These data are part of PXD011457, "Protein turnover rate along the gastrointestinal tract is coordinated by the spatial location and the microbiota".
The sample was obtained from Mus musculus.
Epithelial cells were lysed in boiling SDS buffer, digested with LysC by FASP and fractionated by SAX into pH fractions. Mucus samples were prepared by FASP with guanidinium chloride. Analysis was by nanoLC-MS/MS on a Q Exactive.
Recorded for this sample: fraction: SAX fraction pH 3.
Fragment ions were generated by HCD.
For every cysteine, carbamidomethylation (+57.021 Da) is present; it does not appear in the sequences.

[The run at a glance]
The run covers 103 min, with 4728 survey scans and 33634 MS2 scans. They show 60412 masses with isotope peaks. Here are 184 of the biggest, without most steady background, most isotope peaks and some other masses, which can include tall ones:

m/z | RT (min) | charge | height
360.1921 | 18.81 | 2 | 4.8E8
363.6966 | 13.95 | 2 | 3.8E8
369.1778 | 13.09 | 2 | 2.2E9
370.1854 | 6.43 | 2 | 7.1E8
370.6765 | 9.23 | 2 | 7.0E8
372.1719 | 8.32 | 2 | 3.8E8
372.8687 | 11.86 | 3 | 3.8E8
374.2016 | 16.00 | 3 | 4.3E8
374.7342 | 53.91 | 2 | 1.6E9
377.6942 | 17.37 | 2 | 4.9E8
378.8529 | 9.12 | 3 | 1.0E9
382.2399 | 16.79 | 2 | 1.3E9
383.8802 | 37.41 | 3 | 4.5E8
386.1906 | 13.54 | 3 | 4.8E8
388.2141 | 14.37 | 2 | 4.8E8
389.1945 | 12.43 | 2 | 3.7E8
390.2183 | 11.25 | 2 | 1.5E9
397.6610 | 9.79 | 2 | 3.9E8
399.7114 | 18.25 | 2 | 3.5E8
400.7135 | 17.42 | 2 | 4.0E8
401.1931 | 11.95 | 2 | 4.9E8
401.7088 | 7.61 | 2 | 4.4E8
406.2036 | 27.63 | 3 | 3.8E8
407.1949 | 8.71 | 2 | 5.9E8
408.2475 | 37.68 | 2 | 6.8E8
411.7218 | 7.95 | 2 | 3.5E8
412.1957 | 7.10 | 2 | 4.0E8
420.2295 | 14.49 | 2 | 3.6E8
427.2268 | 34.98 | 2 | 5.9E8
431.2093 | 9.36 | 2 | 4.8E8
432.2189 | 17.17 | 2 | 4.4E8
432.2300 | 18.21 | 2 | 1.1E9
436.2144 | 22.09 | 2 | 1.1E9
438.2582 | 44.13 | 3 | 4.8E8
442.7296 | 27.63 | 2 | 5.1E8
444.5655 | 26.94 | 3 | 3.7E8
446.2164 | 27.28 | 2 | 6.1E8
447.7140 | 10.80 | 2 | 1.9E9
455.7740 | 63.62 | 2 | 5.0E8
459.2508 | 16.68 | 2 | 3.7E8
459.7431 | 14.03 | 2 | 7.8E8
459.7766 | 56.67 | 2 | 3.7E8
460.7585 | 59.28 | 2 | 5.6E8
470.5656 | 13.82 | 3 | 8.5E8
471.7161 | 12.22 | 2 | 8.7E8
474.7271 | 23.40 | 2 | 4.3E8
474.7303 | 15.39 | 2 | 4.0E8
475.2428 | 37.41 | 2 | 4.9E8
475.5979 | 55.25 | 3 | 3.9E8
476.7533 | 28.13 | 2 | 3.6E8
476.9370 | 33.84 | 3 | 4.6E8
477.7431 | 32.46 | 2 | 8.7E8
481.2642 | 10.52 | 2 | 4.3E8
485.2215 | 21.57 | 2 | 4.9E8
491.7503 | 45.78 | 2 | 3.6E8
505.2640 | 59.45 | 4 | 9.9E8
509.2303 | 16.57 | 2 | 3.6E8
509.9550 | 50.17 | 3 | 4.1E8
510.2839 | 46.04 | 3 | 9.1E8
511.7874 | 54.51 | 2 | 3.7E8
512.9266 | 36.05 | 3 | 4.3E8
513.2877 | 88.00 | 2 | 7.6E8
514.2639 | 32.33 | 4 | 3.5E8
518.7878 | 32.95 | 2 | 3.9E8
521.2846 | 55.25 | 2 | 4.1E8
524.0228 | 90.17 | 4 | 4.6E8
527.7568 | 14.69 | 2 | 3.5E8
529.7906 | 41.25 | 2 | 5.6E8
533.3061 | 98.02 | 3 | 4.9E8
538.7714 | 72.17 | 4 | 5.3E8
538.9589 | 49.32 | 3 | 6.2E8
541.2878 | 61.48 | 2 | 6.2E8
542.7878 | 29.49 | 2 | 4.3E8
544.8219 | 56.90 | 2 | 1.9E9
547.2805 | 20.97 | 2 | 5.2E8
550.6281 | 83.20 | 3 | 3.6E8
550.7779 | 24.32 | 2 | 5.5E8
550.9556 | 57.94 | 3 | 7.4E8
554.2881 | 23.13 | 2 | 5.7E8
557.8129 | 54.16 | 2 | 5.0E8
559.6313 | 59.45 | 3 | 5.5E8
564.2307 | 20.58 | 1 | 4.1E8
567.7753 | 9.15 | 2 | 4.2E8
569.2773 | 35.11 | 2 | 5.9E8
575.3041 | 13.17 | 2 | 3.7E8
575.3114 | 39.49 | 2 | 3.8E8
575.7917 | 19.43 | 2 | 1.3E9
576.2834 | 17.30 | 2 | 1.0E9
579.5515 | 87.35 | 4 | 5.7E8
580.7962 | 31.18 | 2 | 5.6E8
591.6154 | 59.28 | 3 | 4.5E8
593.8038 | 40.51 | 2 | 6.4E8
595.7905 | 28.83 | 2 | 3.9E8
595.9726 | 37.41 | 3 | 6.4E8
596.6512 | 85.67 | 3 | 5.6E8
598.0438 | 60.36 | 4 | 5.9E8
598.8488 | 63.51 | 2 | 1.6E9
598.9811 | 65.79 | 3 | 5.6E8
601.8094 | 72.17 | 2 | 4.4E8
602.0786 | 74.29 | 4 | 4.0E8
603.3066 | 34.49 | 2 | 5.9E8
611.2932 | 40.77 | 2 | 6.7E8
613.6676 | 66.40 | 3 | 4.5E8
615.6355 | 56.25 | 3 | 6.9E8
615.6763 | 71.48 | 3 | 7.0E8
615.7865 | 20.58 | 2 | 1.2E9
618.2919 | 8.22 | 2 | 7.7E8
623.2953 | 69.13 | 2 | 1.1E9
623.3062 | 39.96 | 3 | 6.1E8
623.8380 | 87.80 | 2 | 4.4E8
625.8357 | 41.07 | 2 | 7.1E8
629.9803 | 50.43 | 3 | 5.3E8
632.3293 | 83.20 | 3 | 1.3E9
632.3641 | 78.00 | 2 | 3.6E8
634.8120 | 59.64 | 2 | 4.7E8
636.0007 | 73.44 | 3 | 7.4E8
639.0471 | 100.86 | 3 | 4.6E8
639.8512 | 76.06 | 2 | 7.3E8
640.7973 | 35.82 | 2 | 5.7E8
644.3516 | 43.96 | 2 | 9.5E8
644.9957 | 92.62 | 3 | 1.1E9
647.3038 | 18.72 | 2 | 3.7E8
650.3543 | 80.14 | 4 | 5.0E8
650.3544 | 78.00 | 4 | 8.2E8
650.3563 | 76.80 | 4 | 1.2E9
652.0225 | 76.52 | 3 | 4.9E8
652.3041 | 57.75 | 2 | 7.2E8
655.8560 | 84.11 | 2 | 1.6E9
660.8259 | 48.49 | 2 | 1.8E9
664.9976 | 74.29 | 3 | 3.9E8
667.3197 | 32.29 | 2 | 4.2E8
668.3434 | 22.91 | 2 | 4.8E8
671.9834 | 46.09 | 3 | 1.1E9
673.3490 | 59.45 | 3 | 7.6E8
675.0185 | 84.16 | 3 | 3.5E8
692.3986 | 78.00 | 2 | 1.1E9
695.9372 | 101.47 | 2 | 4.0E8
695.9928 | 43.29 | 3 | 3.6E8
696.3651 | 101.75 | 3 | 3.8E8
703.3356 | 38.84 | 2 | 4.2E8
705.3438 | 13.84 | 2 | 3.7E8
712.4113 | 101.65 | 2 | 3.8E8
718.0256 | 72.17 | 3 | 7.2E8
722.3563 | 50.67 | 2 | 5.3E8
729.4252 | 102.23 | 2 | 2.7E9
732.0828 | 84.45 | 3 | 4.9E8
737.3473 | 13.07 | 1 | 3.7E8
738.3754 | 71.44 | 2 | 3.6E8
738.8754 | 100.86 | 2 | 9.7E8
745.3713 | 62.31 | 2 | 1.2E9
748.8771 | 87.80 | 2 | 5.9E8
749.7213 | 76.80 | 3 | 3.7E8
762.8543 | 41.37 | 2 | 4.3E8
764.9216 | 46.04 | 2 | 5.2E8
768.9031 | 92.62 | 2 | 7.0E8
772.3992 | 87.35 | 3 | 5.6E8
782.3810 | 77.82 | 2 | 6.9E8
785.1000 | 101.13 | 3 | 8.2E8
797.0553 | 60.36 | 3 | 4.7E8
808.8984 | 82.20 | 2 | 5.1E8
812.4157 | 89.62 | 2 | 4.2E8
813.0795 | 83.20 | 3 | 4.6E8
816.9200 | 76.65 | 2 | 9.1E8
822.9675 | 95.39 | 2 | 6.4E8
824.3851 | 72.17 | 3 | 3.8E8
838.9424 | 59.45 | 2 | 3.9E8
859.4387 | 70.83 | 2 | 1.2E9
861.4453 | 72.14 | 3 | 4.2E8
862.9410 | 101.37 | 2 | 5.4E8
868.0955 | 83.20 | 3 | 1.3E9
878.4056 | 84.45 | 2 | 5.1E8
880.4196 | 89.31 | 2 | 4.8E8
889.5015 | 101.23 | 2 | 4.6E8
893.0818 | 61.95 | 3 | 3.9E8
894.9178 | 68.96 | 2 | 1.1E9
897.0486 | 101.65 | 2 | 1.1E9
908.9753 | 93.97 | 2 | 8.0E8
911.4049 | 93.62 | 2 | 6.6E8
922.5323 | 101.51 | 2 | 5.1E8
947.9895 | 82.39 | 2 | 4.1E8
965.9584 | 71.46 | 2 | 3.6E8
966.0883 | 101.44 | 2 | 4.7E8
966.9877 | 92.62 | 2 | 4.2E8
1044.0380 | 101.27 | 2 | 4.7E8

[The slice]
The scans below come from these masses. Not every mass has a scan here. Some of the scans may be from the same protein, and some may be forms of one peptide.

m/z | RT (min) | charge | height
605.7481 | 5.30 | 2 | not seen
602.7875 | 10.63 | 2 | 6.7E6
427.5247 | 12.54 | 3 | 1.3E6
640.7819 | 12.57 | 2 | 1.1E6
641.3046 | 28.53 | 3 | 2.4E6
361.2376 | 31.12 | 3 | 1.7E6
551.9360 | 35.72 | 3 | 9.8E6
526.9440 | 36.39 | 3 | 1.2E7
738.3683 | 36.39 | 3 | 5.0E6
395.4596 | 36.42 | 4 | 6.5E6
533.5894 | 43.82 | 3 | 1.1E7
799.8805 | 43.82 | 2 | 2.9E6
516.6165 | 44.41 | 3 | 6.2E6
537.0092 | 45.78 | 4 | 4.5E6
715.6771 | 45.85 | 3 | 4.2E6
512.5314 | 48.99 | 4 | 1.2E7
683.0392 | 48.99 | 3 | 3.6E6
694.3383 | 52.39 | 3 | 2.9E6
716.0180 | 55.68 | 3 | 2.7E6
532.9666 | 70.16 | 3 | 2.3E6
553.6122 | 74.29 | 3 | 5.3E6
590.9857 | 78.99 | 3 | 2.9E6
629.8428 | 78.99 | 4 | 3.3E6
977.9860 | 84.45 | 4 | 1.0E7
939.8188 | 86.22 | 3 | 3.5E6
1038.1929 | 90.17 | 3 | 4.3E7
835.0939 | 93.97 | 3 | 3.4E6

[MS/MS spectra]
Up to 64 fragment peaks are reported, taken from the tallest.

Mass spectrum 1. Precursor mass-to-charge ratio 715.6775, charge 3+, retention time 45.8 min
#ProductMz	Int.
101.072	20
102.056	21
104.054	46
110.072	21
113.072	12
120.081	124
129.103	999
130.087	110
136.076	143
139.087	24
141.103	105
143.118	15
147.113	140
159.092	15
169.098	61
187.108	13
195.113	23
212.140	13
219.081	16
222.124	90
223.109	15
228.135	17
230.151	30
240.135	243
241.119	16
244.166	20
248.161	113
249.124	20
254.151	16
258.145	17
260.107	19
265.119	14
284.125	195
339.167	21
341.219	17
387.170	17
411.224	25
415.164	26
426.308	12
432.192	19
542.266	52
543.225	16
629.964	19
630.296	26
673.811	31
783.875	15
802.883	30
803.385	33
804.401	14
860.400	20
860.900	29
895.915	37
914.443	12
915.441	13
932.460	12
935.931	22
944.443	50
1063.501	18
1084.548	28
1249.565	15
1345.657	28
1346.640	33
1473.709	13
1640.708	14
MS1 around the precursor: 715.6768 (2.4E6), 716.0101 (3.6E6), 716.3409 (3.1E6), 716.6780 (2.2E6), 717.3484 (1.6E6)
Assigned peaks:
ion	m/z
immonium Q	101.07
a(1)	102.06
immonium M	104.05
immonium F	120.08
y(1)-H2O	129.10
y(1)-NH3	130.09
immonium Y	136.08
y(1)	147.11
b(3)-H2O^2	169.10
a(2)	230.15
b(2)-H2O	240.14
b(2)-NH3	241.12
y(2)	248.16
b(2)	258.15
int PAD	284.13
y(3)	411.22
int PADM	415.16
y(4)	542.27
int PADMQ	543.23
y(16)^3	629.96
y(16)^3 iso1	630.30
y(13)^2	802.88
y(13)^2 iso1	803.39
y(14)^2	860.40
y(14)^2 iso1	860.90
y(15)^2	895.92
y(7)	914.44
y(7) iso1	915.44
y(16)-NH3^2	935.93
y(16)^2	944.44
y(9)	1084.55
y(11)	1345.66
y(12)	1473.71
Call: EKPADMQNFGLRTDMYTK (confidence 0.99)
From: SWI/SNF complex subunit SMARCC2 (Smarcc2, Q6PDG5)

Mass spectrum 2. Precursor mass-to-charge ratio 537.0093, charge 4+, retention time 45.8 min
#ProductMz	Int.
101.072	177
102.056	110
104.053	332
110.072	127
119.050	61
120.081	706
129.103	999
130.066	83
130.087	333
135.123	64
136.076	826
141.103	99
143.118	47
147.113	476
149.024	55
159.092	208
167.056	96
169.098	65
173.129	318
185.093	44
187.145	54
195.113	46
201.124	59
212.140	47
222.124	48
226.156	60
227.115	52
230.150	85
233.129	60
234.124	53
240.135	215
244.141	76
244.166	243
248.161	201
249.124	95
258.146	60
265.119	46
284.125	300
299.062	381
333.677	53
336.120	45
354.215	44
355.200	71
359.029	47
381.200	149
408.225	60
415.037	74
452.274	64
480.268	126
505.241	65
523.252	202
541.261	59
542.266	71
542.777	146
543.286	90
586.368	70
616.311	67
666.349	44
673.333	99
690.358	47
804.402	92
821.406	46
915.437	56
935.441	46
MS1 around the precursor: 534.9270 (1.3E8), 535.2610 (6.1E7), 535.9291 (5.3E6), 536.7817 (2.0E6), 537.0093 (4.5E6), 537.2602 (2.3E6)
Same neutral mass as scan 1, at another charge and at about the same time. Shared peaks include that scan's b(2), y(1), y(2) and y(4).
Assigned peaks:
ion	m/z
immonium Q	101.07
a(1)	102.06
immonium M	104.05
immonium F	120.08
y(1)-H2O	129.10
y(1)-NH3	130.09
immonium Y	136.08
y(1)	147.11
b(3)-H2O^2	169.10
int KP	226.16
a(2)	230.15
b(2)-H2O	240.14
y(2)	248.16
b(2)	258.15
int YT	265.12
int PAD	284.13
b(3)	355.20
b(4)-H2O	408.23
b(5)-H2O	523.25
b(5)	541.26
y(4)	542.27
y(9)^2	542.78
y(10)^2	616.31
y(11)^2	673.33
y(16)-H2O^2	935.44
Call: EKPADMQNFGLRTDMYTK (confidence 0.99)
From: SWI/SNF complex subunit SMARCC2 (Smarcc2, Q6PDG5)

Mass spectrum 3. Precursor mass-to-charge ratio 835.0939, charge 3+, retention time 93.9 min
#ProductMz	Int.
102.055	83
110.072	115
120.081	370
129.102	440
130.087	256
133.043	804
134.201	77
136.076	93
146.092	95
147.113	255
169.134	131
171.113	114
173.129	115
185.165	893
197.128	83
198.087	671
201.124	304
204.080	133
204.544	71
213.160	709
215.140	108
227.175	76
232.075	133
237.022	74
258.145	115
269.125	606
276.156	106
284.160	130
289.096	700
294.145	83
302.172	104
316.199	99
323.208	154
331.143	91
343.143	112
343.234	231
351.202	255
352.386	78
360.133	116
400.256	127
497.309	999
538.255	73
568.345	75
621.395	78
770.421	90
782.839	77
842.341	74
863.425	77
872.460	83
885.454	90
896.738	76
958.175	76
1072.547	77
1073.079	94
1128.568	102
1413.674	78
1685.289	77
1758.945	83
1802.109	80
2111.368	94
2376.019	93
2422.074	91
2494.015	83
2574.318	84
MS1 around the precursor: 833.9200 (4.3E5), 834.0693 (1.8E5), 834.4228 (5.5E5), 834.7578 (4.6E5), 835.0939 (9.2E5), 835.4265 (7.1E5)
Assigned peaks:
ion	m/z
immonium E	102.06
y(1)-H2O	129.10
y(1)-NH3	130.09
immonium C(cam)	133.04
y(1)	147.11
int TSL-H2O	284.16
b(3)	289.10
int TSL	302.17
int CAV	331.14
y(3)	343.23
int PGPV	351.20
b(4)	360.13
y(4)	400.26
y(5)	497.31
y(6)	568.35
y(8)	770.42
y(9)	885.45
y(11)	1128.57
Call: AGCAVTSLLASELTKDDAMAPGPVK selected as M+1 (confidence 0.90)
From: Protein diaphanous homolog 1 (Diaph1, O08808)

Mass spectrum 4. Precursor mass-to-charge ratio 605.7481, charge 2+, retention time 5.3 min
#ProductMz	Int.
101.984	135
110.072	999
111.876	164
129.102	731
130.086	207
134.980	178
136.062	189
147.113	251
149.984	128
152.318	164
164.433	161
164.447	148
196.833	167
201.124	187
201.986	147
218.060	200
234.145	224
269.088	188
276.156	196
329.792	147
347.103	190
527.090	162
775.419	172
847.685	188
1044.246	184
Assigned peaks:
ion	m/z
y(1)-H2O	129.10
y(1)-NH3	130.09
y(1)	147.11
b(2)	218.06
y(2)	276.16
b(3)	347.10
Call: CGETVESGDEK (confidence 0.90)
From: Lariat debranching enzyme (Dbr1, Q923B1)

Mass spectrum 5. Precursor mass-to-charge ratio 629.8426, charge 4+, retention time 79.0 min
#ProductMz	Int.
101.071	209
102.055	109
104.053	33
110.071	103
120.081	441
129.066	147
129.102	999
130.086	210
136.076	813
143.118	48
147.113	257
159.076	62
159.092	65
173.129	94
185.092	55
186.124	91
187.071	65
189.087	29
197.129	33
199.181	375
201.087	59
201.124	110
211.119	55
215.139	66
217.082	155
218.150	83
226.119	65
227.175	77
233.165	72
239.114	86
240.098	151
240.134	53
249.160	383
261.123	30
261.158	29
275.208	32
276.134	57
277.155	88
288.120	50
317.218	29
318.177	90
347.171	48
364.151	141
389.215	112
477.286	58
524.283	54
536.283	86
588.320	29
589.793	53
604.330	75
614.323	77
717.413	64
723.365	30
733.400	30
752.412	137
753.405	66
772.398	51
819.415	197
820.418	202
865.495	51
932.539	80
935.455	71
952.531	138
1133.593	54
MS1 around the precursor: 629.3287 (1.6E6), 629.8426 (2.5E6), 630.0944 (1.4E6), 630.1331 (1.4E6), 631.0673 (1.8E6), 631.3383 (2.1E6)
Assigned peaks:
ion	m/z
a(1)	101.07
immonium E	102.06
y(1)-H2O	129.10
y(1)-NH3	130.09
y(1)	147.11
y(2)-NH3	201.12
y(2)	218.15
b(2)-H2O	239.11
b(2)-NH3	240.10
y(3)	317.22
b(5)-H2O	524.28
y(6)	604.33
y(7)	717.41
y(9)	932.54
Call: QQITAQKQDLEAEVSKLTGEVAK selected as M+2 (confidence 0.90)
From: Protein diaphanous homolog 1 (Diaph1, O08808)

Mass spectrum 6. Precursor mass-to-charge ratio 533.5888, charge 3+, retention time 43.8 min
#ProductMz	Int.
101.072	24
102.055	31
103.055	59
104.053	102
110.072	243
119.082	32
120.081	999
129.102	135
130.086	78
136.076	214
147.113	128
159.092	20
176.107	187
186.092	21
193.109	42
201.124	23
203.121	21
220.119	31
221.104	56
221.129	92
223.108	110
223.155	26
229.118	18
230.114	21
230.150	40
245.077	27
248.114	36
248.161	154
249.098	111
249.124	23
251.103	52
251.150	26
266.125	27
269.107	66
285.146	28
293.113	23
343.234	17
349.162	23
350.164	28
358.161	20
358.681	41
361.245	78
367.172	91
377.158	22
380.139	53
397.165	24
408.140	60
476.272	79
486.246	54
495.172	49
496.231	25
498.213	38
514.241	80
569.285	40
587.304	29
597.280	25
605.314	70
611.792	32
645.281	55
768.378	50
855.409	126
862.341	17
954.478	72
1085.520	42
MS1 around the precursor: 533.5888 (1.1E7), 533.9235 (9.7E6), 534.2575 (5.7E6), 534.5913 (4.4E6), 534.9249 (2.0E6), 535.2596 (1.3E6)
Assigned peaks:
ion	m/z
immonium Q	101.07
immonium E	102.06
immonium M	104.05
immonium H	110.07
immonium F	120.08
y(1)-H2O	129.10
y(1)-NH3	130.09
immonium Y	136.08
y(1)	147.11
int DL-CO	201.12
a(2)	221.13
int SY-CO	223.11
int DL	229.12
int TQ	230.11
y(2)-H2O	230.15
int ED	245.08
y(2)	248.16
b(2)	249.12
int SY	251.10
int QH	266.13
int HM	269.11
int YE	293.11
y(3)-H2O	343.23
int TQH-H2O	349.16
int EDL	358.16
y(3)	361.25
int TQH	367.17
int QHM	397.17
int YED	408.14
y(4)	476.27
a(4)	486.25
int SYED	495.17
b(4)-H2O	496.23
int TQHM	498.21
b(4)	514.24
y(5)-H2O	587.30
y(5)	605.31
y(10)^2	611.79
b(5)	645.28
y(6)	768.38
y(7)	855.41
y(8)	954.48
y(9)	1085.52
Call: FTQHMVSYEDLTK (confidence 0.99)
From: Phosphatidate phosphatase LPIN3 (Lpin3, Q99PI4)

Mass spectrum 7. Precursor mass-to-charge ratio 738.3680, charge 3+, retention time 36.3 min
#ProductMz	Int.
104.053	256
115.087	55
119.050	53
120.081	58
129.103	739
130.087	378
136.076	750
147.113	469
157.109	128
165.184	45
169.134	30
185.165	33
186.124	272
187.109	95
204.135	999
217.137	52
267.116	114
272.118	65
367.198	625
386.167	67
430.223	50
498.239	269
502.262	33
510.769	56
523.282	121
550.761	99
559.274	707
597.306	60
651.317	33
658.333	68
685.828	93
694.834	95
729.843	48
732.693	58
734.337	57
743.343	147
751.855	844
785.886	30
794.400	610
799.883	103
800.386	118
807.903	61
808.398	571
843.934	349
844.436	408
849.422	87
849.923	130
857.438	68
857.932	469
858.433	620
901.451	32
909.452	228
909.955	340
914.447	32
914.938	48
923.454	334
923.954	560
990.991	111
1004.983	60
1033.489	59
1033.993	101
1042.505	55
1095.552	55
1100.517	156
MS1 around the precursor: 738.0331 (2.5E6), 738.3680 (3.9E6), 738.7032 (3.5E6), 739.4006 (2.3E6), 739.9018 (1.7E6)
Assigned peaks:
ion	m/z
immonium M	104.05
y(1)-H2O	129.10
y(1)-NH3	130.09
immonium Y	136.08
y(1)	147.11
y(2)-H2O	186.12
y(2)-NH3	187.11
y(2)	204.14
y(3)	367.20
int PSSN	386.17
b(3)	430.22
y(4)	498.24
b(9)-NH3^2	550.76
y(5)	597.31
b(11)^2	651.32
b(5)	658.33
b(12)-H2O^2	685.83
b(12)^2	694.83
b(13)-NH3^2	743.34
b(13)^2	751.86
b(14)-NH3^2	799.88
b(14)-NH3^2 iso1	800.39
b(14)^2	808.40
b(15)-NH3^2	849.42
b(15)-NH3^2 iso1	849.92
b(15)^2	857.93
b(15)^2 iso1	858.43
b(16)-H2O^2	914.45
b(16)-NH3^2	914.94
b(16)^2	923.45
b(16)^2 iso1	923.95
b(17)^2	1004.98
b(18)^2	1033.49
b(18)^2 iso1	1033.99
y(10)	1095.55
b(9)-NH3	1100.52
Call: RCIEVTSRDPSSNIVMYGK selected as M+1 (confidence 0.99)
From: EP1 (Lypd8l, Q6YI28)

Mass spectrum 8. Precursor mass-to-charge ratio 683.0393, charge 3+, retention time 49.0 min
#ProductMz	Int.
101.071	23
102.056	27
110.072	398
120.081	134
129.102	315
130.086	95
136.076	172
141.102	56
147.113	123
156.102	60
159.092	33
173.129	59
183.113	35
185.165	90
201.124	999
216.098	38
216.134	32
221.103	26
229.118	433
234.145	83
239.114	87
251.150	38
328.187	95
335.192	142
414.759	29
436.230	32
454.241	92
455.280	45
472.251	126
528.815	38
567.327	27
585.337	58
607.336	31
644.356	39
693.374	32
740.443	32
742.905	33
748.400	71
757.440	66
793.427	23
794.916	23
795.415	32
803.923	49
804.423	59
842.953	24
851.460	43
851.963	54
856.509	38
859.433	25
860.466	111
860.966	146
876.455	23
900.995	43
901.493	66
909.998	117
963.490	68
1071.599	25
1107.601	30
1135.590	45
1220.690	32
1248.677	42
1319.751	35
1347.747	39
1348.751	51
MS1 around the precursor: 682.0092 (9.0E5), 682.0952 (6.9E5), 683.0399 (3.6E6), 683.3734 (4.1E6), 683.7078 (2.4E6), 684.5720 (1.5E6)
Assigned peaks:
ion	m/z
immonium Q	101.07
immonium E	102.06
immonium H	110.07
y(1)-H2O	129.10
y(1)-NH3	130.09
immonium Y	136.08
y(1)	147.11
a(2)	201.12
int SQ	216.10
y(2)-H2O	216.13
int HT-H2O	221.10
b(2)	229.12
y(2)	234.15
int HT	239.11
int LH	251.15
b(3)	328.19
y(3)	335.19
y(4)-H2O	454.24
y(4)	472.25
y(5)-H2O	567.33
y(5)	585.34
y(6)	748.40
y(13)-H2O^2	794.92
y(13)-NH3^2	795.42
y(13)^2	803.92
y(13)^2 iso1	804.42
y(14)-H2O^2	851.46
y(14)-H2O^2 iso1	851.96
y(7)-NH3	859.43
y(14)^2	860.47
y(14)^2 iso1	860.97
y(7)	876.46
y(15)-H2O^2	901.00
y(15)-NH3^2	901.49
y(15)^2	910.00
y(8)	963.49
Call: DIVIKREMVSQYLHTSK (confidence 0.99)
From: Protein diaphanous homolog 1 (Diaph1, O08808)

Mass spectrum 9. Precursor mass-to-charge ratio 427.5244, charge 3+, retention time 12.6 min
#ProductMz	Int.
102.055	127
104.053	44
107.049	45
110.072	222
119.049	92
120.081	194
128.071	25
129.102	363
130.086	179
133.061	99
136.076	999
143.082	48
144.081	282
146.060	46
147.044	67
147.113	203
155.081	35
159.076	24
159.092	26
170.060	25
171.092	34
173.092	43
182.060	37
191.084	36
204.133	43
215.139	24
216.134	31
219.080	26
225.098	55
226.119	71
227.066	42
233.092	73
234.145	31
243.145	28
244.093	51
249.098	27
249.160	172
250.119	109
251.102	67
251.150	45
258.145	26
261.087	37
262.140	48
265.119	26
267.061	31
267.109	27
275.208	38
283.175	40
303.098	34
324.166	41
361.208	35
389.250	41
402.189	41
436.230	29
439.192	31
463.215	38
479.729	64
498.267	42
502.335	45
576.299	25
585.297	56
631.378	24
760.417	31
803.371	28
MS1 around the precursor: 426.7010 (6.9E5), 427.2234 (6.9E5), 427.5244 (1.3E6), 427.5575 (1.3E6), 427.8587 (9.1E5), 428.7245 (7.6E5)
Assigned peaks:
ion	m/z
immonium E	102.06
immonium M	104.05
immonium H	110.07
y(1)-H2O	129.10
y(1)-NH3	130.09
immonium Y	136.08
y(1)	147.11
int AS	159.08
int SM-CO	191.08
int SM	219.08
int SH	225.10
a(2)	250.12
b(2)-NH3	261.09
y(2)	262.14
int SHV	324.17
y(3)	361.21
y(7)^2	402.19
int SHVD	439.19
y(4)	498.27
y(5)	585.30
y(7)	803.37
Call: NYEASMSHVDK (confidence 0.98)
From: Inositol polyphosphate-5-phosphatase A (Inpp5a, Q7TNC9)

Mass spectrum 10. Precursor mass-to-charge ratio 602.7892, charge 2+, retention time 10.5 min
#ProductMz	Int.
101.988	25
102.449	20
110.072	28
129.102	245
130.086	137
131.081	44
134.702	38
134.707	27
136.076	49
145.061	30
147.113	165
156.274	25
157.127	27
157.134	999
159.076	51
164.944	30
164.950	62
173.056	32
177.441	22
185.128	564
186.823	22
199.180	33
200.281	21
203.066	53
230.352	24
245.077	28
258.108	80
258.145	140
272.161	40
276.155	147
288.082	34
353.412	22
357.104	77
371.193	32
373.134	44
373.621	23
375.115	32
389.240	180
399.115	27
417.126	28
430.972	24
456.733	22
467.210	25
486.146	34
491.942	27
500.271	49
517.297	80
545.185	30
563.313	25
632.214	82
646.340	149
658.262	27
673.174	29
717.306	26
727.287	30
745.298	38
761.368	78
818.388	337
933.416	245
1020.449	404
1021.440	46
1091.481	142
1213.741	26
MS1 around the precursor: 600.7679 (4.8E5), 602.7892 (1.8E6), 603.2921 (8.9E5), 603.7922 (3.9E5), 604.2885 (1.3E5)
Assigned peaks:
ion	m/z
y(1)-H2O	129.10
y(1)-NH3	130.09
int AS-CO	131.08
int N[Deamidated]G-CO	145.06
y(1)	147.11
a(2)	157.13
int AS	159.08
int N[Deamidated]G	173.06
b(2)	185.13
int SN[Deamidated]	203.07
int DE	245.08
int EQ	258.11
y(2)-H2O	258.15
b(3)	272.16
y(2)	276.16
int N[Deamidated]GD	288.08
int EQL	371.19
int DEQ	373.13
int SN[Deamidated]GD	375.12
y(3)	389.24
int N[Deamidated]GDE	417.13
y(8)^2	467.21
y(4)-NH3	500.27
y(4)	517.30
y(5)	646.34
y(6)	761.37
y(7)	818.39
y(8)	933.42
y(9)	1020.45
y(10)	1091.48
Call: IASN[Deamidated]GDEQLEK (confidence 0.99)
From: Rab GTPase-activating protein 1-like (Rabgap1l, A6H6A9)

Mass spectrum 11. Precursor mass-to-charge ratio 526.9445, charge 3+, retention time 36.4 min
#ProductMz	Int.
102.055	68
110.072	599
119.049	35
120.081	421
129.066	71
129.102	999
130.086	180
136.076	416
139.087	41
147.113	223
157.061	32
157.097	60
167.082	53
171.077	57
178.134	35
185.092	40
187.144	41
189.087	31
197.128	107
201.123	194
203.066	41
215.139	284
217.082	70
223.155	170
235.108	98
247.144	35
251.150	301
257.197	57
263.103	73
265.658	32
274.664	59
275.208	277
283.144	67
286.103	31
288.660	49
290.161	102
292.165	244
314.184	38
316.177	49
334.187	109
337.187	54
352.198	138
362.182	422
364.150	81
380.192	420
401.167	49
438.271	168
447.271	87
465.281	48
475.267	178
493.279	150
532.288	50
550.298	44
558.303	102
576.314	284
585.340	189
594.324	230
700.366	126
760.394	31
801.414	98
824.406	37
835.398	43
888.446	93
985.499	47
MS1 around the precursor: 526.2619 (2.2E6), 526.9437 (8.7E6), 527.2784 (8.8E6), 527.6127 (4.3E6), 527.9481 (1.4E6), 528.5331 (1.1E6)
Assigned peaks:
ion	m/z
a(1)	102.06
immonium H	110.07
immonium F	120.08
y(1)-H2O	129.10
y(1)-NH3	130.09
immonium Y	136.08
y(1)	147.11
int PS-CO	157.10
int PS-H2O	167.08
int ST-H2O	171.08
int PS	185.09
int ST	189.09
a(2)	215.14
int TD	217.08
int IH-CO	223.16
int DF-CO	235.11
b(4)^2	247.14
int IH	251.15
y(2)-H2O	257.20
int DF	263.10
y(2)	275.21
b(5)-H2O^2	288.66
int YK	292.17
b(6)-H2O^2	337.19
a(3)	352.20
b(3)-H2O	362.18
int TDF	364.15
b(3)	380.19
int PSTD	401.17
y(3)	438.27
a(4)	465.28
b(4)-H2O	475.27
b(4)	493.28
b(5)-H2O	576.31
y(4)	585.34
b(5)	594.32
y(5)	700.37
b(7)-H2O	760.39
y(6)	801.41
y(7)	888.45
y(8)	985.50
Call: EIHLTPSTDFYKK (confidence 0.99)
From: Protein transport protein Sec24A (Sec24a, Q3U2P1)

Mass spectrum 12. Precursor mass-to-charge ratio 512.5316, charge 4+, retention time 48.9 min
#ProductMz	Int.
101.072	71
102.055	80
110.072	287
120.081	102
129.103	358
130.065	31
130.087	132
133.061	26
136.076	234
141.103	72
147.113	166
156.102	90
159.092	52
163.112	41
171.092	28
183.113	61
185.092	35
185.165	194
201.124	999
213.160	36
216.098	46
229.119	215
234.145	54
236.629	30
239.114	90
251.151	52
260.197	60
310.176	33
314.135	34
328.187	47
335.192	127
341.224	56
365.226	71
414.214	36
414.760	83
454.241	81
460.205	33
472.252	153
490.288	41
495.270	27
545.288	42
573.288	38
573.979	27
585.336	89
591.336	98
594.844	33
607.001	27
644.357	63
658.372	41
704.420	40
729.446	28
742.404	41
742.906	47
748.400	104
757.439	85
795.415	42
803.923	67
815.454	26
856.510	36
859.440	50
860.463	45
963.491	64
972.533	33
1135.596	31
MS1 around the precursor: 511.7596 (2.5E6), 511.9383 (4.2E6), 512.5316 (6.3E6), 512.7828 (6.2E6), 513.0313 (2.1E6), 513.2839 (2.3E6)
The same neutral mass as scan 8, at another charge and at about the same time. The peaks in common include that scan's y(2), y(3), y(4), y(5), y(6), y(8), y(13)^2 and y(14)^2.
Assigned peaks:
ion	m/z
immonium Q	101.07
immonium E	102.06
immonium H	110.07
y(1)-H2O	129.10
y(1)-NH3	130.09
immonium Y	136.08
y(1)	147.11
y(3)-H2O^2	159.09
int IV-CO	185.17
a(2)	201.12
int IV	213.16
int SQ	216.10
b(2)	229.12
y(2)	234.15
y(4)^2	236.63
int HT	239.11
int LH	251.15
b(3)-H2O	310.18
b(3)	328.19
y(3)	335.19
int YLH	414.21
y(4)-H2O	454.24
y(4)	472.25
int KREM	545.29
y(14)^3	573.98
y(5)	585.34
y(15)^3	607.00
y(6)	748.40
y(13)-NH3^2	795.42
y(13)^2	803.92
y(14)^2	860.46
y(8)	963.49
Call: DIVIKREMVSQYLHTSK (confidence 0.99)
From: Protein diaphanous homolog 1 (Diaph1, O08808)

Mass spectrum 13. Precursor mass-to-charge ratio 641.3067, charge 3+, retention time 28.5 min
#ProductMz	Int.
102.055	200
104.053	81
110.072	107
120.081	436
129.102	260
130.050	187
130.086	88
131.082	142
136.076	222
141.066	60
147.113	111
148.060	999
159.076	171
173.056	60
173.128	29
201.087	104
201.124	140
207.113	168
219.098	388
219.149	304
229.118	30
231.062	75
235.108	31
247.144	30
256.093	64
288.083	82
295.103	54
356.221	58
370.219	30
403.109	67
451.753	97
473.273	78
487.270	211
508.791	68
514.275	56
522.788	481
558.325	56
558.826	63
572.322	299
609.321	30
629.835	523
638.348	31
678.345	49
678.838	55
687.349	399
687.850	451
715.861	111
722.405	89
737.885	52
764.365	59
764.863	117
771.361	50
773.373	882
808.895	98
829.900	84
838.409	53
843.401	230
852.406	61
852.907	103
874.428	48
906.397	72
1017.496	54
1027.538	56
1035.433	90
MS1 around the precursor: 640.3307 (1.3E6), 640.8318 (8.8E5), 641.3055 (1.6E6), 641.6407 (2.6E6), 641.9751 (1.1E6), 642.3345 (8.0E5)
Assigned peaks:
ion	m/z
immonium E	102.06
y(1)-H2O	130.05
int AS-CO	131.08
immonium Y	136.08
int AS-H2O	141.07
y(1)	148.06
int AS	159.08
int DG	173.06
y(2)-H2O	201.09
int YA-CO	207.11
y(2)	219.10
int DD	231.06
int YA	235.11
int DDG	288.08
b(6)^2	370.22
int DDGD	403.11
b(7)^2	451.75
b(8)^2	487.27
b(9)-NH3^2	514.28
b(9)^2	522.79
b(10)^2	572.32
b(5)-NH3	609.32
b(11)^2	629.84
b(12)-H2O^2	678.35
b(12)-NH3^2	678.84
b(12)^2	687.35
b(12)^2 iso1	687.85
b(13)^2	715.86
b(6)-NH3	722.41
b(14)-H2O^2	764.37
b(14)-NH3^2	764.86
b(14)^2	773.37
b(15)^2	808.90
b(16)-H2O^2	843.40
b(16)^2	852.41
b(16)^2 iso1	852.91
b(9)-NH3	1027.54
Call: RRNQAIYAAVDDGDASAE (confidence 0.99)
From: Lariat debranching enzyme (Dbr1, Q923B1)

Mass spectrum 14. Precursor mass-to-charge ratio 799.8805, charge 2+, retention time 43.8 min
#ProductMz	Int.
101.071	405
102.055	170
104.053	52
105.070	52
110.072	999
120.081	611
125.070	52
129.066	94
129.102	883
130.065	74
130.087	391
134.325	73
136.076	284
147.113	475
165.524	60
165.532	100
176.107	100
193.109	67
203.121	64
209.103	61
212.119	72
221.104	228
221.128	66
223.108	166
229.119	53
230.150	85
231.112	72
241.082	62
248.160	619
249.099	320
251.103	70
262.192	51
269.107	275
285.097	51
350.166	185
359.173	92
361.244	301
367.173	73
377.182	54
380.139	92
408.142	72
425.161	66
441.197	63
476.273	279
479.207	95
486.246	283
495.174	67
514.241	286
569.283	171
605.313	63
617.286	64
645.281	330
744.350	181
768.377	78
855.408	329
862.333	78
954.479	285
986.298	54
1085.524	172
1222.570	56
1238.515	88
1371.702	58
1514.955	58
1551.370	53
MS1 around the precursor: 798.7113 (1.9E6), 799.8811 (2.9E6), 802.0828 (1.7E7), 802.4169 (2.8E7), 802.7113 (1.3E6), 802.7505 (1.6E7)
The same neutral mass as scan 6, in a different charge state and at about the same time. Shared peaks include that scan's y(2), y(3), y(4), y(5), y(6), y(7), y(8) and y(9).
Assigned peaks:
ion	m/z
immonium Q	101.07
immonium E	102.06
immonium M	104.05
immonium H	110.07
immonium F	120.08
y(1)-H2O	129.10
y(1)-NH3	130.09
immonium Y	136.08
y(1)	147.11
a(2)	221.13
int SY-CO	223.11
int DL	229.12
y(2)-H2O	230.15
b(2)-H2O	231.11
y(2)	248.16
int SY	251.10
int HM	269.11
b(3)-H2O	359.17
y(3)	361.24
int TQH	367.17
b(3)	377.18
int YED	408.14
y(4)	476.27
a(4)	486.25
int SYED	495.17
b(4)	514.24
y(5)	605.31
a(5)	617.29
b(5)	645.28
b(6)	744.35
y(6)	768.38
y(7)	855.41
y(8)	954.48
y(9)	1085.52
y(10)	1222.57
b(10)	1238.52
Call: FTQHMVSYEDLTK (confidence 0.99)
From: Phosphatidate phosphatase LPIN3 (Lpin3, Q99PI4)

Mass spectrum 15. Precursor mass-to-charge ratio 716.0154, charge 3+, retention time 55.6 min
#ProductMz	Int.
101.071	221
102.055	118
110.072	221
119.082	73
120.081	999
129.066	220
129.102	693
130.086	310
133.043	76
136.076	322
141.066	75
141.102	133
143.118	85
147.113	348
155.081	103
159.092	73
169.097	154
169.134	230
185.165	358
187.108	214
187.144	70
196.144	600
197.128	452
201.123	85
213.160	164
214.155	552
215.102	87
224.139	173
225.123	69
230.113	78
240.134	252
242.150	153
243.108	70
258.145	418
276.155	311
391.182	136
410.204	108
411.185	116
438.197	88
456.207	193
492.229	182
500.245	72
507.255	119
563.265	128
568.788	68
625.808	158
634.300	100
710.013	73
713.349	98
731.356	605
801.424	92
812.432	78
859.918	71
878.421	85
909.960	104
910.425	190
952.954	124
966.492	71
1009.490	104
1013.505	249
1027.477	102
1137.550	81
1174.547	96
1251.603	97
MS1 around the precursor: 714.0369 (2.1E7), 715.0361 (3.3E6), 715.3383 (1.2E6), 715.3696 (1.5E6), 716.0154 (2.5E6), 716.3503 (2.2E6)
Assigned peaks:
ion	m/z
a(1)	101.07
immonium E	102.06
immonium F	120.08
y(1)-H2O	129.10
y(1)-NH3	130.09
int PA-CO	141.10
y(1)	147.11
int PA	169.10
int DV-CO	187.11
a(2)	214.16
int DV	215.10
b(2)-H2O	224.14
b(2)-NH3	225.12
int PAA	240.13
b(2)	242.15
int QN	243.11
y(2)-H2O	258.15
y(2)	276.16
y(3)	391.18
b(4)-H2O	410.20
b(4)-NH3	411.19
int PAATD	456.21
y(4)	492.23
int DVER	500.25
y(5)	563.27
b(10)-H2O^2	568.79
b(11)-H2O^2	625.81
y(6)	634.30
prec-H2O^3	710.01
y(7)-H2O	713.35
y(7)	731.36
b(7)	812.43
y(15)^2	859.92
y(8)	878.42
b(8)-NH3	910.43
y(17)^2	952.95
y(18)^2	1009.49
b(10)-NH3	1137.55
b(11)-NH3	1251.60
Call: QIADVERDVQNFPAATDEK (confidence 0.90)
From: Protein diaphanous homolog 1 (Diaph1, O08808)

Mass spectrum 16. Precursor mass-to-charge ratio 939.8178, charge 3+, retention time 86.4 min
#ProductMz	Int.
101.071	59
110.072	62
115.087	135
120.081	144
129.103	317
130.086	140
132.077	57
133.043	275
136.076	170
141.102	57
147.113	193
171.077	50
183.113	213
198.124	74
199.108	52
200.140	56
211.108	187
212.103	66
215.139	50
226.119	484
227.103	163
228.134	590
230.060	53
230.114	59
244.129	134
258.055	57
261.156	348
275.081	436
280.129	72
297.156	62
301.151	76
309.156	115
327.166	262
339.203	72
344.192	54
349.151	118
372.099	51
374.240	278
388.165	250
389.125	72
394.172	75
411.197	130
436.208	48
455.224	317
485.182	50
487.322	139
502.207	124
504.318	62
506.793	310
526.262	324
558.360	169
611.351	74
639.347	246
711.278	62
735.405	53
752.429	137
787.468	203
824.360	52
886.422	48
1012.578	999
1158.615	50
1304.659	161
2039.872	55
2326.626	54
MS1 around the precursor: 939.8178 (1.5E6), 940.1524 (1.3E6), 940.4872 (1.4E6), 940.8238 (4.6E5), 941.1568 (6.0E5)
Assigned peaks:
ion	m/z
immonium Q	101.07
immonium F	120.08
y(1)-H2O	129.10
y(1)-NH3	130.09
immonium C(cam)	133.04
y(1)	147.11
int PQ-CO	198.12
int PE-CO	199.11
a(2)	200.14
b(2)-NH3	211.11
int NP	212.10
int TL	215.14
int PQ	226.12
int PE	227.10
b(2)	228.13
int QT	230.11
y(2)-NH3	244.13
y(2)	261.16
int NC	275.08
int TQA	301.15
int PQT-H2O	309.16
int PQT	327.17
y(3)	374.24
b(3)	388.17
int NCN	389.13
int PQTQ	455.22
b(4)-NH3	485.18
y(4)	487.32
b(4)	502.21
y(9)^2	506.79
int PQTQA	526.26
y(5)	558.36
int PQTQAL	639.35
b(6)-NH3	711.28
y(7)	787.47
b(7)-NH3	824.36
y(9)	1012.58
y(20)^2	1158.62
Call: LNCNPELFRCTLTSVPQTQALLNK (confidence 0.90)
From: Protein transport protein Sec24A (Sec24a, Q3U2P1)

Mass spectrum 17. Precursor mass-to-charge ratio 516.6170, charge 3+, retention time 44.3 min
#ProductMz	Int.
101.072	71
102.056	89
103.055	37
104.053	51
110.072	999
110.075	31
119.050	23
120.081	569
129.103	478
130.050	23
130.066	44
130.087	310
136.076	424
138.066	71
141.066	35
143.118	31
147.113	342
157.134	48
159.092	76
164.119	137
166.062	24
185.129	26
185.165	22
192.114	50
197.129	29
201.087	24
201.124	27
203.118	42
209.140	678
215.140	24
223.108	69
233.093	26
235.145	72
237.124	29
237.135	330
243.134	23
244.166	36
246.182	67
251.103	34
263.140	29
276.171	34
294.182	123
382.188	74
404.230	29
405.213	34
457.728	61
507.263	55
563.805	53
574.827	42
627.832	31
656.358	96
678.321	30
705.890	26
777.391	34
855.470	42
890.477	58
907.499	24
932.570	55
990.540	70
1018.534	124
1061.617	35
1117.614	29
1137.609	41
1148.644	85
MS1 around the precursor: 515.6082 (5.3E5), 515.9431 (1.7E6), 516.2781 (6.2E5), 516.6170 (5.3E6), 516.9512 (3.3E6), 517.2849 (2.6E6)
Assigned peaks:
ion	m/z
immonium Q	101.07
immonium E	102.06
immonium H	110.07
immonium F	120.08
y(1)-H2O	129.10
y(1)-NH3	130.09
immonium Y	136.08
y(1)	147.11
int EA	201.09
a(2)	209.14
int YS-CO	223.11
int YS-H2O	233.09
int VY-CO	235.15
b(2)	237.14
int YS	251.10
int VY	263.14
y(2)-H2O	276.17
y(2)	294.18
b(3)-H2O	382.19
y(3)-H2O	404.23
y(3)-NH3	405.21
b(8)^2	457.73
b(9)^2	507.26
b(10)^2	563.81
y(10)^2	574.83
b(11)^2	627.83
y(11)^2	656.36
y(12)^2	705.89
y(8)	932.57
y(9)	1061.62
y(10)	1148.64
Call: HVYSEAARVLQFK (confidence 0.99)
From: N-acetylgalactosamine kinase (Galk2, Q68FH4)

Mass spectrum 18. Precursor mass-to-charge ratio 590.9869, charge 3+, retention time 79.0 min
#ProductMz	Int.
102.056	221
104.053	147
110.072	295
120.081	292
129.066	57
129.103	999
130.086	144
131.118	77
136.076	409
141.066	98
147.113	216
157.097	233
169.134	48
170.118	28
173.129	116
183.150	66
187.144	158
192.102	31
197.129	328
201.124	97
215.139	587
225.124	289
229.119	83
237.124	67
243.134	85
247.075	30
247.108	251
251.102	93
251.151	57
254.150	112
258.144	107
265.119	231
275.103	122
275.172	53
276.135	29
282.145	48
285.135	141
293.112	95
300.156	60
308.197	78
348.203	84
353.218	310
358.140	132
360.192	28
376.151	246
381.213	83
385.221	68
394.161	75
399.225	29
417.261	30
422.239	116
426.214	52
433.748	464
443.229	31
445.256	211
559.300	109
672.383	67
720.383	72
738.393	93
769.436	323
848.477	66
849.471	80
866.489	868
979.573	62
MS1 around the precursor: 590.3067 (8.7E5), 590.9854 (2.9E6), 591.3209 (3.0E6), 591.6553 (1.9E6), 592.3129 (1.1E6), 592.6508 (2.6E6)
Assigned peaks:
ion	m/z
a(1)	102.06
immonium H	110.07
immonium F	120.08
y(1)-H2O	129.10
y(1)-NH3	130.09
immonium Y	136.08
y(1)	147.11
int GV	157.10
int VE-CO	201.12
a(2)	215.14
b(2)-H2O	225.12
int VE	229.12
int YT-CO	237.12
b(2)	243.13
int YT-H2O	247.11
int LH	251.15
y(2)-NH3	258.14
int YT	265.12
int EY-H2O	275.10
y(2)	275.17
int FQ	276.14
b(3)-H2O	282.15
int HF	285.14
int EY	293.11
b(3)	300.16
int LPP	308.20
int PLH	348.20
int EYT-H2O	376.15
b(4)-H2O	381.21
y(6)^2	385.22
int EYT	394.16
b(4)	399.23
y(3)	422.24
y(7)^2	433.75
int PPLH	445.26
y(4)	559.30
y(5)	672.38
int PPLHFQ	720.38
y(6)	769.44
y(7)	866.49
y(8)	979.57
Call: ELGVEYTLPPLHFQK (confidence 0.99)
From: Small ribosomal subunit protein uS15m (Mrps15, Q9DC71)

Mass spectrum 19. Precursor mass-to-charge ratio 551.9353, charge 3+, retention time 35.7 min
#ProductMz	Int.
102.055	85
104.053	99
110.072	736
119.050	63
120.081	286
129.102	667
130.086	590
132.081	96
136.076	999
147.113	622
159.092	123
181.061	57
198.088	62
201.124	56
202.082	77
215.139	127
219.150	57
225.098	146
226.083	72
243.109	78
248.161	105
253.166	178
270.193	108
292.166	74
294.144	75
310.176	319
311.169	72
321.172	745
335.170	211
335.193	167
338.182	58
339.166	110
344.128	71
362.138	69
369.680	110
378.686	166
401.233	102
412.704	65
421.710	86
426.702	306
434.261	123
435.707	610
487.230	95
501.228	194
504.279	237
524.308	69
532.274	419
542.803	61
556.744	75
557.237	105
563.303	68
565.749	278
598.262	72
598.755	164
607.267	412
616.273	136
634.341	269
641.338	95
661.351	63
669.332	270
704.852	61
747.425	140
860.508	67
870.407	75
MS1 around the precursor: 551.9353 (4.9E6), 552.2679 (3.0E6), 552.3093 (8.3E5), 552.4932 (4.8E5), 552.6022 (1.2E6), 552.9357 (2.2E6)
Assigned peaks:
ion	m/z
immonium E	102.06
immonium M	104.05
immonium H	110.07
y(1)-H2O	129.10
y(1)-NH3	130.09
immonium Y	136.08
y(1)	147.11
int SN	202.08
int TL	215.14
int HS	225.10
b(2)-NH3	253.17
b(2)	270.19
y(2)-H2O	292.17
y(2)	310.18
b(5)^2	335.17
int MET-H2O	344.13
int MET	362.14
b(6)-H2O^2	369.68
b(6)^2	378.69
b(3)	401.23
b(7)-H2O^2	426.70
b(7)^2	435.71
b(8)^2	501.23
a(4)	504.28
y(4)	524.31
b(4)	532.27
b(9)-H2O^2	556.74
b(9)-NH3^2	557.24
b(9)^2	565.75
b(10)-H2O^2	607.27
b(10)^2	616.27
a(5)	641.34
b(5)	669.33
b(7)	870.41
Call: LRMMHSNMETLYK (confidence 0.99)
From: Protein diaphanous homolog 1 (Diaph1, O08808)

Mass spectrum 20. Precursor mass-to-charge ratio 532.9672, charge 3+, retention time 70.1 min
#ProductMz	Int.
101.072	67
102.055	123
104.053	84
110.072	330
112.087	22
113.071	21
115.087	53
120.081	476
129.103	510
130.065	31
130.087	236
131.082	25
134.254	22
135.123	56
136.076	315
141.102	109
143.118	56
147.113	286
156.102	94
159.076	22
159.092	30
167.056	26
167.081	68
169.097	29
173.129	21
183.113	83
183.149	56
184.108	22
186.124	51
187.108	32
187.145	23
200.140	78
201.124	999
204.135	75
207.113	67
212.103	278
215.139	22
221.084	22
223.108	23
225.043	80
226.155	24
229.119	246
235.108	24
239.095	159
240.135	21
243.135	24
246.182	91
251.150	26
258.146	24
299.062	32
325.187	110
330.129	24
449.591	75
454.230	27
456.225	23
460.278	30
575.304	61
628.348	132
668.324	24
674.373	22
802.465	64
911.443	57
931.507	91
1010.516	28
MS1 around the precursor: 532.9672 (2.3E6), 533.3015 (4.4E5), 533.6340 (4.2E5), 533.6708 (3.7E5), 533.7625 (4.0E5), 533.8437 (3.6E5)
Assigned peaks:
ion	m/z
immonium E	102.06
y(1)-H2O	129.10
y(1)-NH3	130.09
y(1)	147.11
y(3)^2	173.13
a(2)	201.12
b(2)	229.12
y(2)	246.18
int IPN	325.19
int VDD	330.13
int PNIE	454.23
y(4)	460.28
y(5)	575.30
y(11)^2	628.35
y(6)	674.37
y(7)	802.47
y(8)	931.51
Call: DIIPNIEKVDDVVK (confidence 0.99)
From: Small ribosomal subunit protein uS15m (Mrps15, Q9DC71)

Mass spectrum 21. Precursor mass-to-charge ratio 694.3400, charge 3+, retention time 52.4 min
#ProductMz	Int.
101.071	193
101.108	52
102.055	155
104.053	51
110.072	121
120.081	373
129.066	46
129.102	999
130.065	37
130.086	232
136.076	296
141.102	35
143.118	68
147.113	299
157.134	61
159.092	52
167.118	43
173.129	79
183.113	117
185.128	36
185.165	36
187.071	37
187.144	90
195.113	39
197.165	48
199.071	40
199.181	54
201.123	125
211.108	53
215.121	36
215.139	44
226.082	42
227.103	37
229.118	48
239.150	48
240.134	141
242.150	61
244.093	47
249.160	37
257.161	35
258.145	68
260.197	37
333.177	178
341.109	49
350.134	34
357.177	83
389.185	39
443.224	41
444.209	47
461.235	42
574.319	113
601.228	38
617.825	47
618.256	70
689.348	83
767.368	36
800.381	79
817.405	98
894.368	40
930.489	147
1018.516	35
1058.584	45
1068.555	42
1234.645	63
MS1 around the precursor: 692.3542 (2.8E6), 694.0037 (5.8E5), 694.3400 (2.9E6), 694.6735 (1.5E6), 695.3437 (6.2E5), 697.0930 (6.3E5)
Assigned peaks:
ion	m/z
immonium Q	101.07
a(1)	101.11
immonium E	102.06
immonium M	104.05
immonium F	120.08
y(1)-H2O	129.10
y(1)-NH3	130.09
y(1)	147.11
y(2)-H2O	258.15
y(3)	333.18
int LQD	357.18
b(3)	389.19
y(4)-H2O	443.22
y(4)-NH3	444.21
y(4)	461.24
y(5)	574.32
b(5)-NH3	601.23
b(5)	618.26
y(6)	689.35
y(7)-NH3	800.38
y(7)	817.41
b(7)	894.37
y(8)	930.49
y(9)	1058.58
Call: KMENDFEQKLQDLQGEK selected as M+1 (confidence 0.99)
From: Protein diaphanous homolog 1 (Diaph1, O08808)

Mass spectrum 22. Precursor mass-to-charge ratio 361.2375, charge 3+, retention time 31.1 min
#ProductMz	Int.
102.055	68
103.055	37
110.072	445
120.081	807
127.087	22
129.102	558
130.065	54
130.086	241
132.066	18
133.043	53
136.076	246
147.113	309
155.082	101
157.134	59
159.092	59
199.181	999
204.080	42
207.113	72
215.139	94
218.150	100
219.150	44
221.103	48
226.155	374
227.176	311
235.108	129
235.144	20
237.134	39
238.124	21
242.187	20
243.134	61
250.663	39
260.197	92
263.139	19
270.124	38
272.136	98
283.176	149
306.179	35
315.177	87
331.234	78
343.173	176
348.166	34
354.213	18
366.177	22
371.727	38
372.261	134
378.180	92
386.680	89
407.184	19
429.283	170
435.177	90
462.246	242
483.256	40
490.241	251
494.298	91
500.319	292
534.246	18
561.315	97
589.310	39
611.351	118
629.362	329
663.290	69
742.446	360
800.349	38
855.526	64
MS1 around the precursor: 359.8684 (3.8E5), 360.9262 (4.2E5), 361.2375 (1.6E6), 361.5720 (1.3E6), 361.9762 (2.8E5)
Assigned peaks:
ion	m/z
immonium E	102.06
y(1)-H2O	129.10
y(1)-NH3	130.09
y(1)	147.11
a(2)	199.18
b(2)	227.18
y(5)^2	250.66
int GPK	283.18
y(6)-H2O^2	306.18
int AGPK	354.21
y(7)^2	371.73
y(3)	372.26
y(4)	429.28
y(5)	500.32
y(6)-H2O	611.35
y(6)	629.36
y(7)	742.45
y(8)	855.53
Call: ILLLEAGPKK (confidence 0.99)
From: Ubiquinone biosynthesis monooxygenase COQ6, mitochondrial (Coq6, Q8R1S0)

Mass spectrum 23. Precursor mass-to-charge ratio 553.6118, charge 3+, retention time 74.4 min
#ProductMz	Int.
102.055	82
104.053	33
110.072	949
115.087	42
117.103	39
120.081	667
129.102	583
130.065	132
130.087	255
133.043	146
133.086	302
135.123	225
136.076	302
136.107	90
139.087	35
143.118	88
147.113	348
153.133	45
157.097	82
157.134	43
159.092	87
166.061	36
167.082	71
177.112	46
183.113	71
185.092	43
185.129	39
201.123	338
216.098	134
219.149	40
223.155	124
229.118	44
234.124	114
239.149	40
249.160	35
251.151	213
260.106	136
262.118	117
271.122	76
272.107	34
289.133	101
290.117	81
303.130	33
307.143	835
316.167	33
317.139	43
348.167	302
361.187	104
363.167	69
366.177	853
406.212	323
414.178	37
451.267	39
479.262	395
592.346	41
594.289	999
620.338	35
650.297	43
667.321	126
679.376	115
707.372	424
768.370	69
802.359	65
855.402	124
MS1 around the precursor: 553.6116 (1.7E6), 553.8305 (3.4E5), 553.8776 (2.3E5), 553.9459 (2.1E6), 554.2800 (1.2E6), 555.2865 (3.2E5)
Assigned peaks:
ion	m/z
immonium H	110.07
immonium F	120.08
y(1)-H2O	129.10
y(1)-NH3	130.09
immonium C(cam)	133.04
y(1)	147.11
int PS-CO	157.10
int PS-H2O	167.08
int PS	185.09
a(2)	201.12
int TN	216.10
int IH-CO	223.16
b(2)	229.12
int NF-CO	234.12
int IH	251.15
int VC	260.11
int NF	262.12
y(2)-H2O	289.13
y(2)-NH3	290.12
int STN	303.13
y(2)	307.14
b(3)-H2O	348.17
int NFV	361.19
int TNF	363.17
b(3)	366.18
y(3)	406.21
a(4)	451.27
b(4)	479.26
b(5)	594.29
y(5)-NH3	650.30
y(5)	667.32
a(6)	679.38
b(6)	707.37
y(6)	768.37
y(7)	855.40
Call: DIHLDLPSTNFVCK (confidence 0.99)
From: Protein SON (Son, Q9QX47)

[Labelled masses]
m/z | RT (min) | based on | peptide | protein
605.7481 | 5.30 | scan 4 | CGETVESGDEK | Dbr1
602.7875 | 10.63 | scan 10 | IASN[Deamidated]GDEQLEK | Rabgap1l
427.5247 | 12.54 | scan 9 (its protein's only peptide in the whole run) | NYEASMSHVDK | Inpp5a (rests on one peptide)
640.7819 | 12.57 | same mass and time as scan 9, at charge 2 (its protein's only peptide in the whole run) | NYEASMSHVDK | Inpp5a (rests on one peptide)
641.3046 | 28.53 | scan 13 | RRNQAIYAAVDDGDASAE | Dbr1
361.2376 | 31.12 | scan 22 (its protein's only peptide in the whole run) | ILLLEAGPKK | Coq6 (rests on one peptide)
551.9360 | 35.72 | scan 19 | LRMMHSNMETLYK | Diaph1
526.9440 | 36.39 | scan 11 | EIHLTPSTDFYKK | Sec24a
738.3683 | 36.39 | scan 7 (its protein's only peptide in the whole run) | RCIEVTSRDPSSNIVMYGK selected as M+1 | Lypd8l (rests on one peptide)
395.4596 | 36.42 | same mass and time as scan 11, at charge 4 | EIHLTPSTDFYKK | Sec24a
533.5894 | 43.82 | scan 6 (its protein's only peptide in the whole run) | FTQHMVSYEDLTK | Lpin3 (rests on one peptide)
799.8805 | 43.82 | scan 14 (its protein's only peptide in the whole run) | FTQHMVSYEDLTK | Lpin3 (rests on one peptide)
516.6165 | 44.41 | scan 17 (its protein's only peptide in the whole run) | HVYSEAARVLQFK | Galk2 (rests on one peptide)
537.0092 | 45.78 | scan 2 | EKPADMQNFGLRTDMYTK | Smarcc2
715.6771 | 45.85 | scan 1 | EKPADMQNFGLRTDMYTK | Smarcc2
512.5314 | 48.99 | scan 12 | DIVIKREMVSQYLHTSK | Diaph1
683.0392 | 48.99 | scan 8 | DIVIKREMVSQYLHTSK | Diaph1
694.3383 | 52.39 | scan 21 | KMENDFEQKLQDLQGEK selected as M+1 | Diaph1
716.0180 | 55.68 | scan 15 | QIADVERDVQNFPAATDEK | Diaph1
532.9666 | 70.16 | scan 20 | DIIPNIEKVDDVVK | Mrps15
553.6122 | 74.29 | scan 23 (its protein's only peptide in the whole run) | DIHLDLPSTNFVCK | Son (rests on one peptide)
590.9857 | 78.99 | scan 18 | ELGVEYTLPPLHFQK | Mrps15
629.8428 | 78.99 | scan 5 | QQITAQKQDLEAEVSKLTGEVAK selected as M+2 | Diaph1
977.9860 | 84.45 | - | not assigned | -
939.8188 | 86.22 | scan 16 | LNCNPELFRCTLTSVPQTQALLNK | Sec24a
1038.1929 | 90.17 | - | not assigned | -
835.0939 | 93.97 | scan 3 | AGCAVTSLLASELTKDDAMAPGPVK selected as M+1 | Diaph1

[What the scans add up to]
- Scans 3, 5, 8, 12, 15, 19 and 21: 6 peptides of Protein diaphanous homolog 1 (Diaph1, O08808). These scans cover residues 108-124, 495-511, 519-541, 1048-1066, 1087-1099 and 1208-1232 of its 1255 residues.
- Scans 4 and 13: 2 peptides of Lariat debranching enzyme (Dbr1, Q923B1). These scans cover residues 499-509 and 533-550 of its 550 residues.
- Scans 11 and 16: 2 peptides of Protein transport protein Sec24A (Sec24a, Q3U2P1). These scans cover residues 376-399 and 660-672 of its 1090 residues.
- Scans 18 and 20: 2 peptides of Small ribosomal subunit protein uS15m (Mrps15, Q9DC71). These scans cover residues 78-91 and 185-199 of its 258 residues.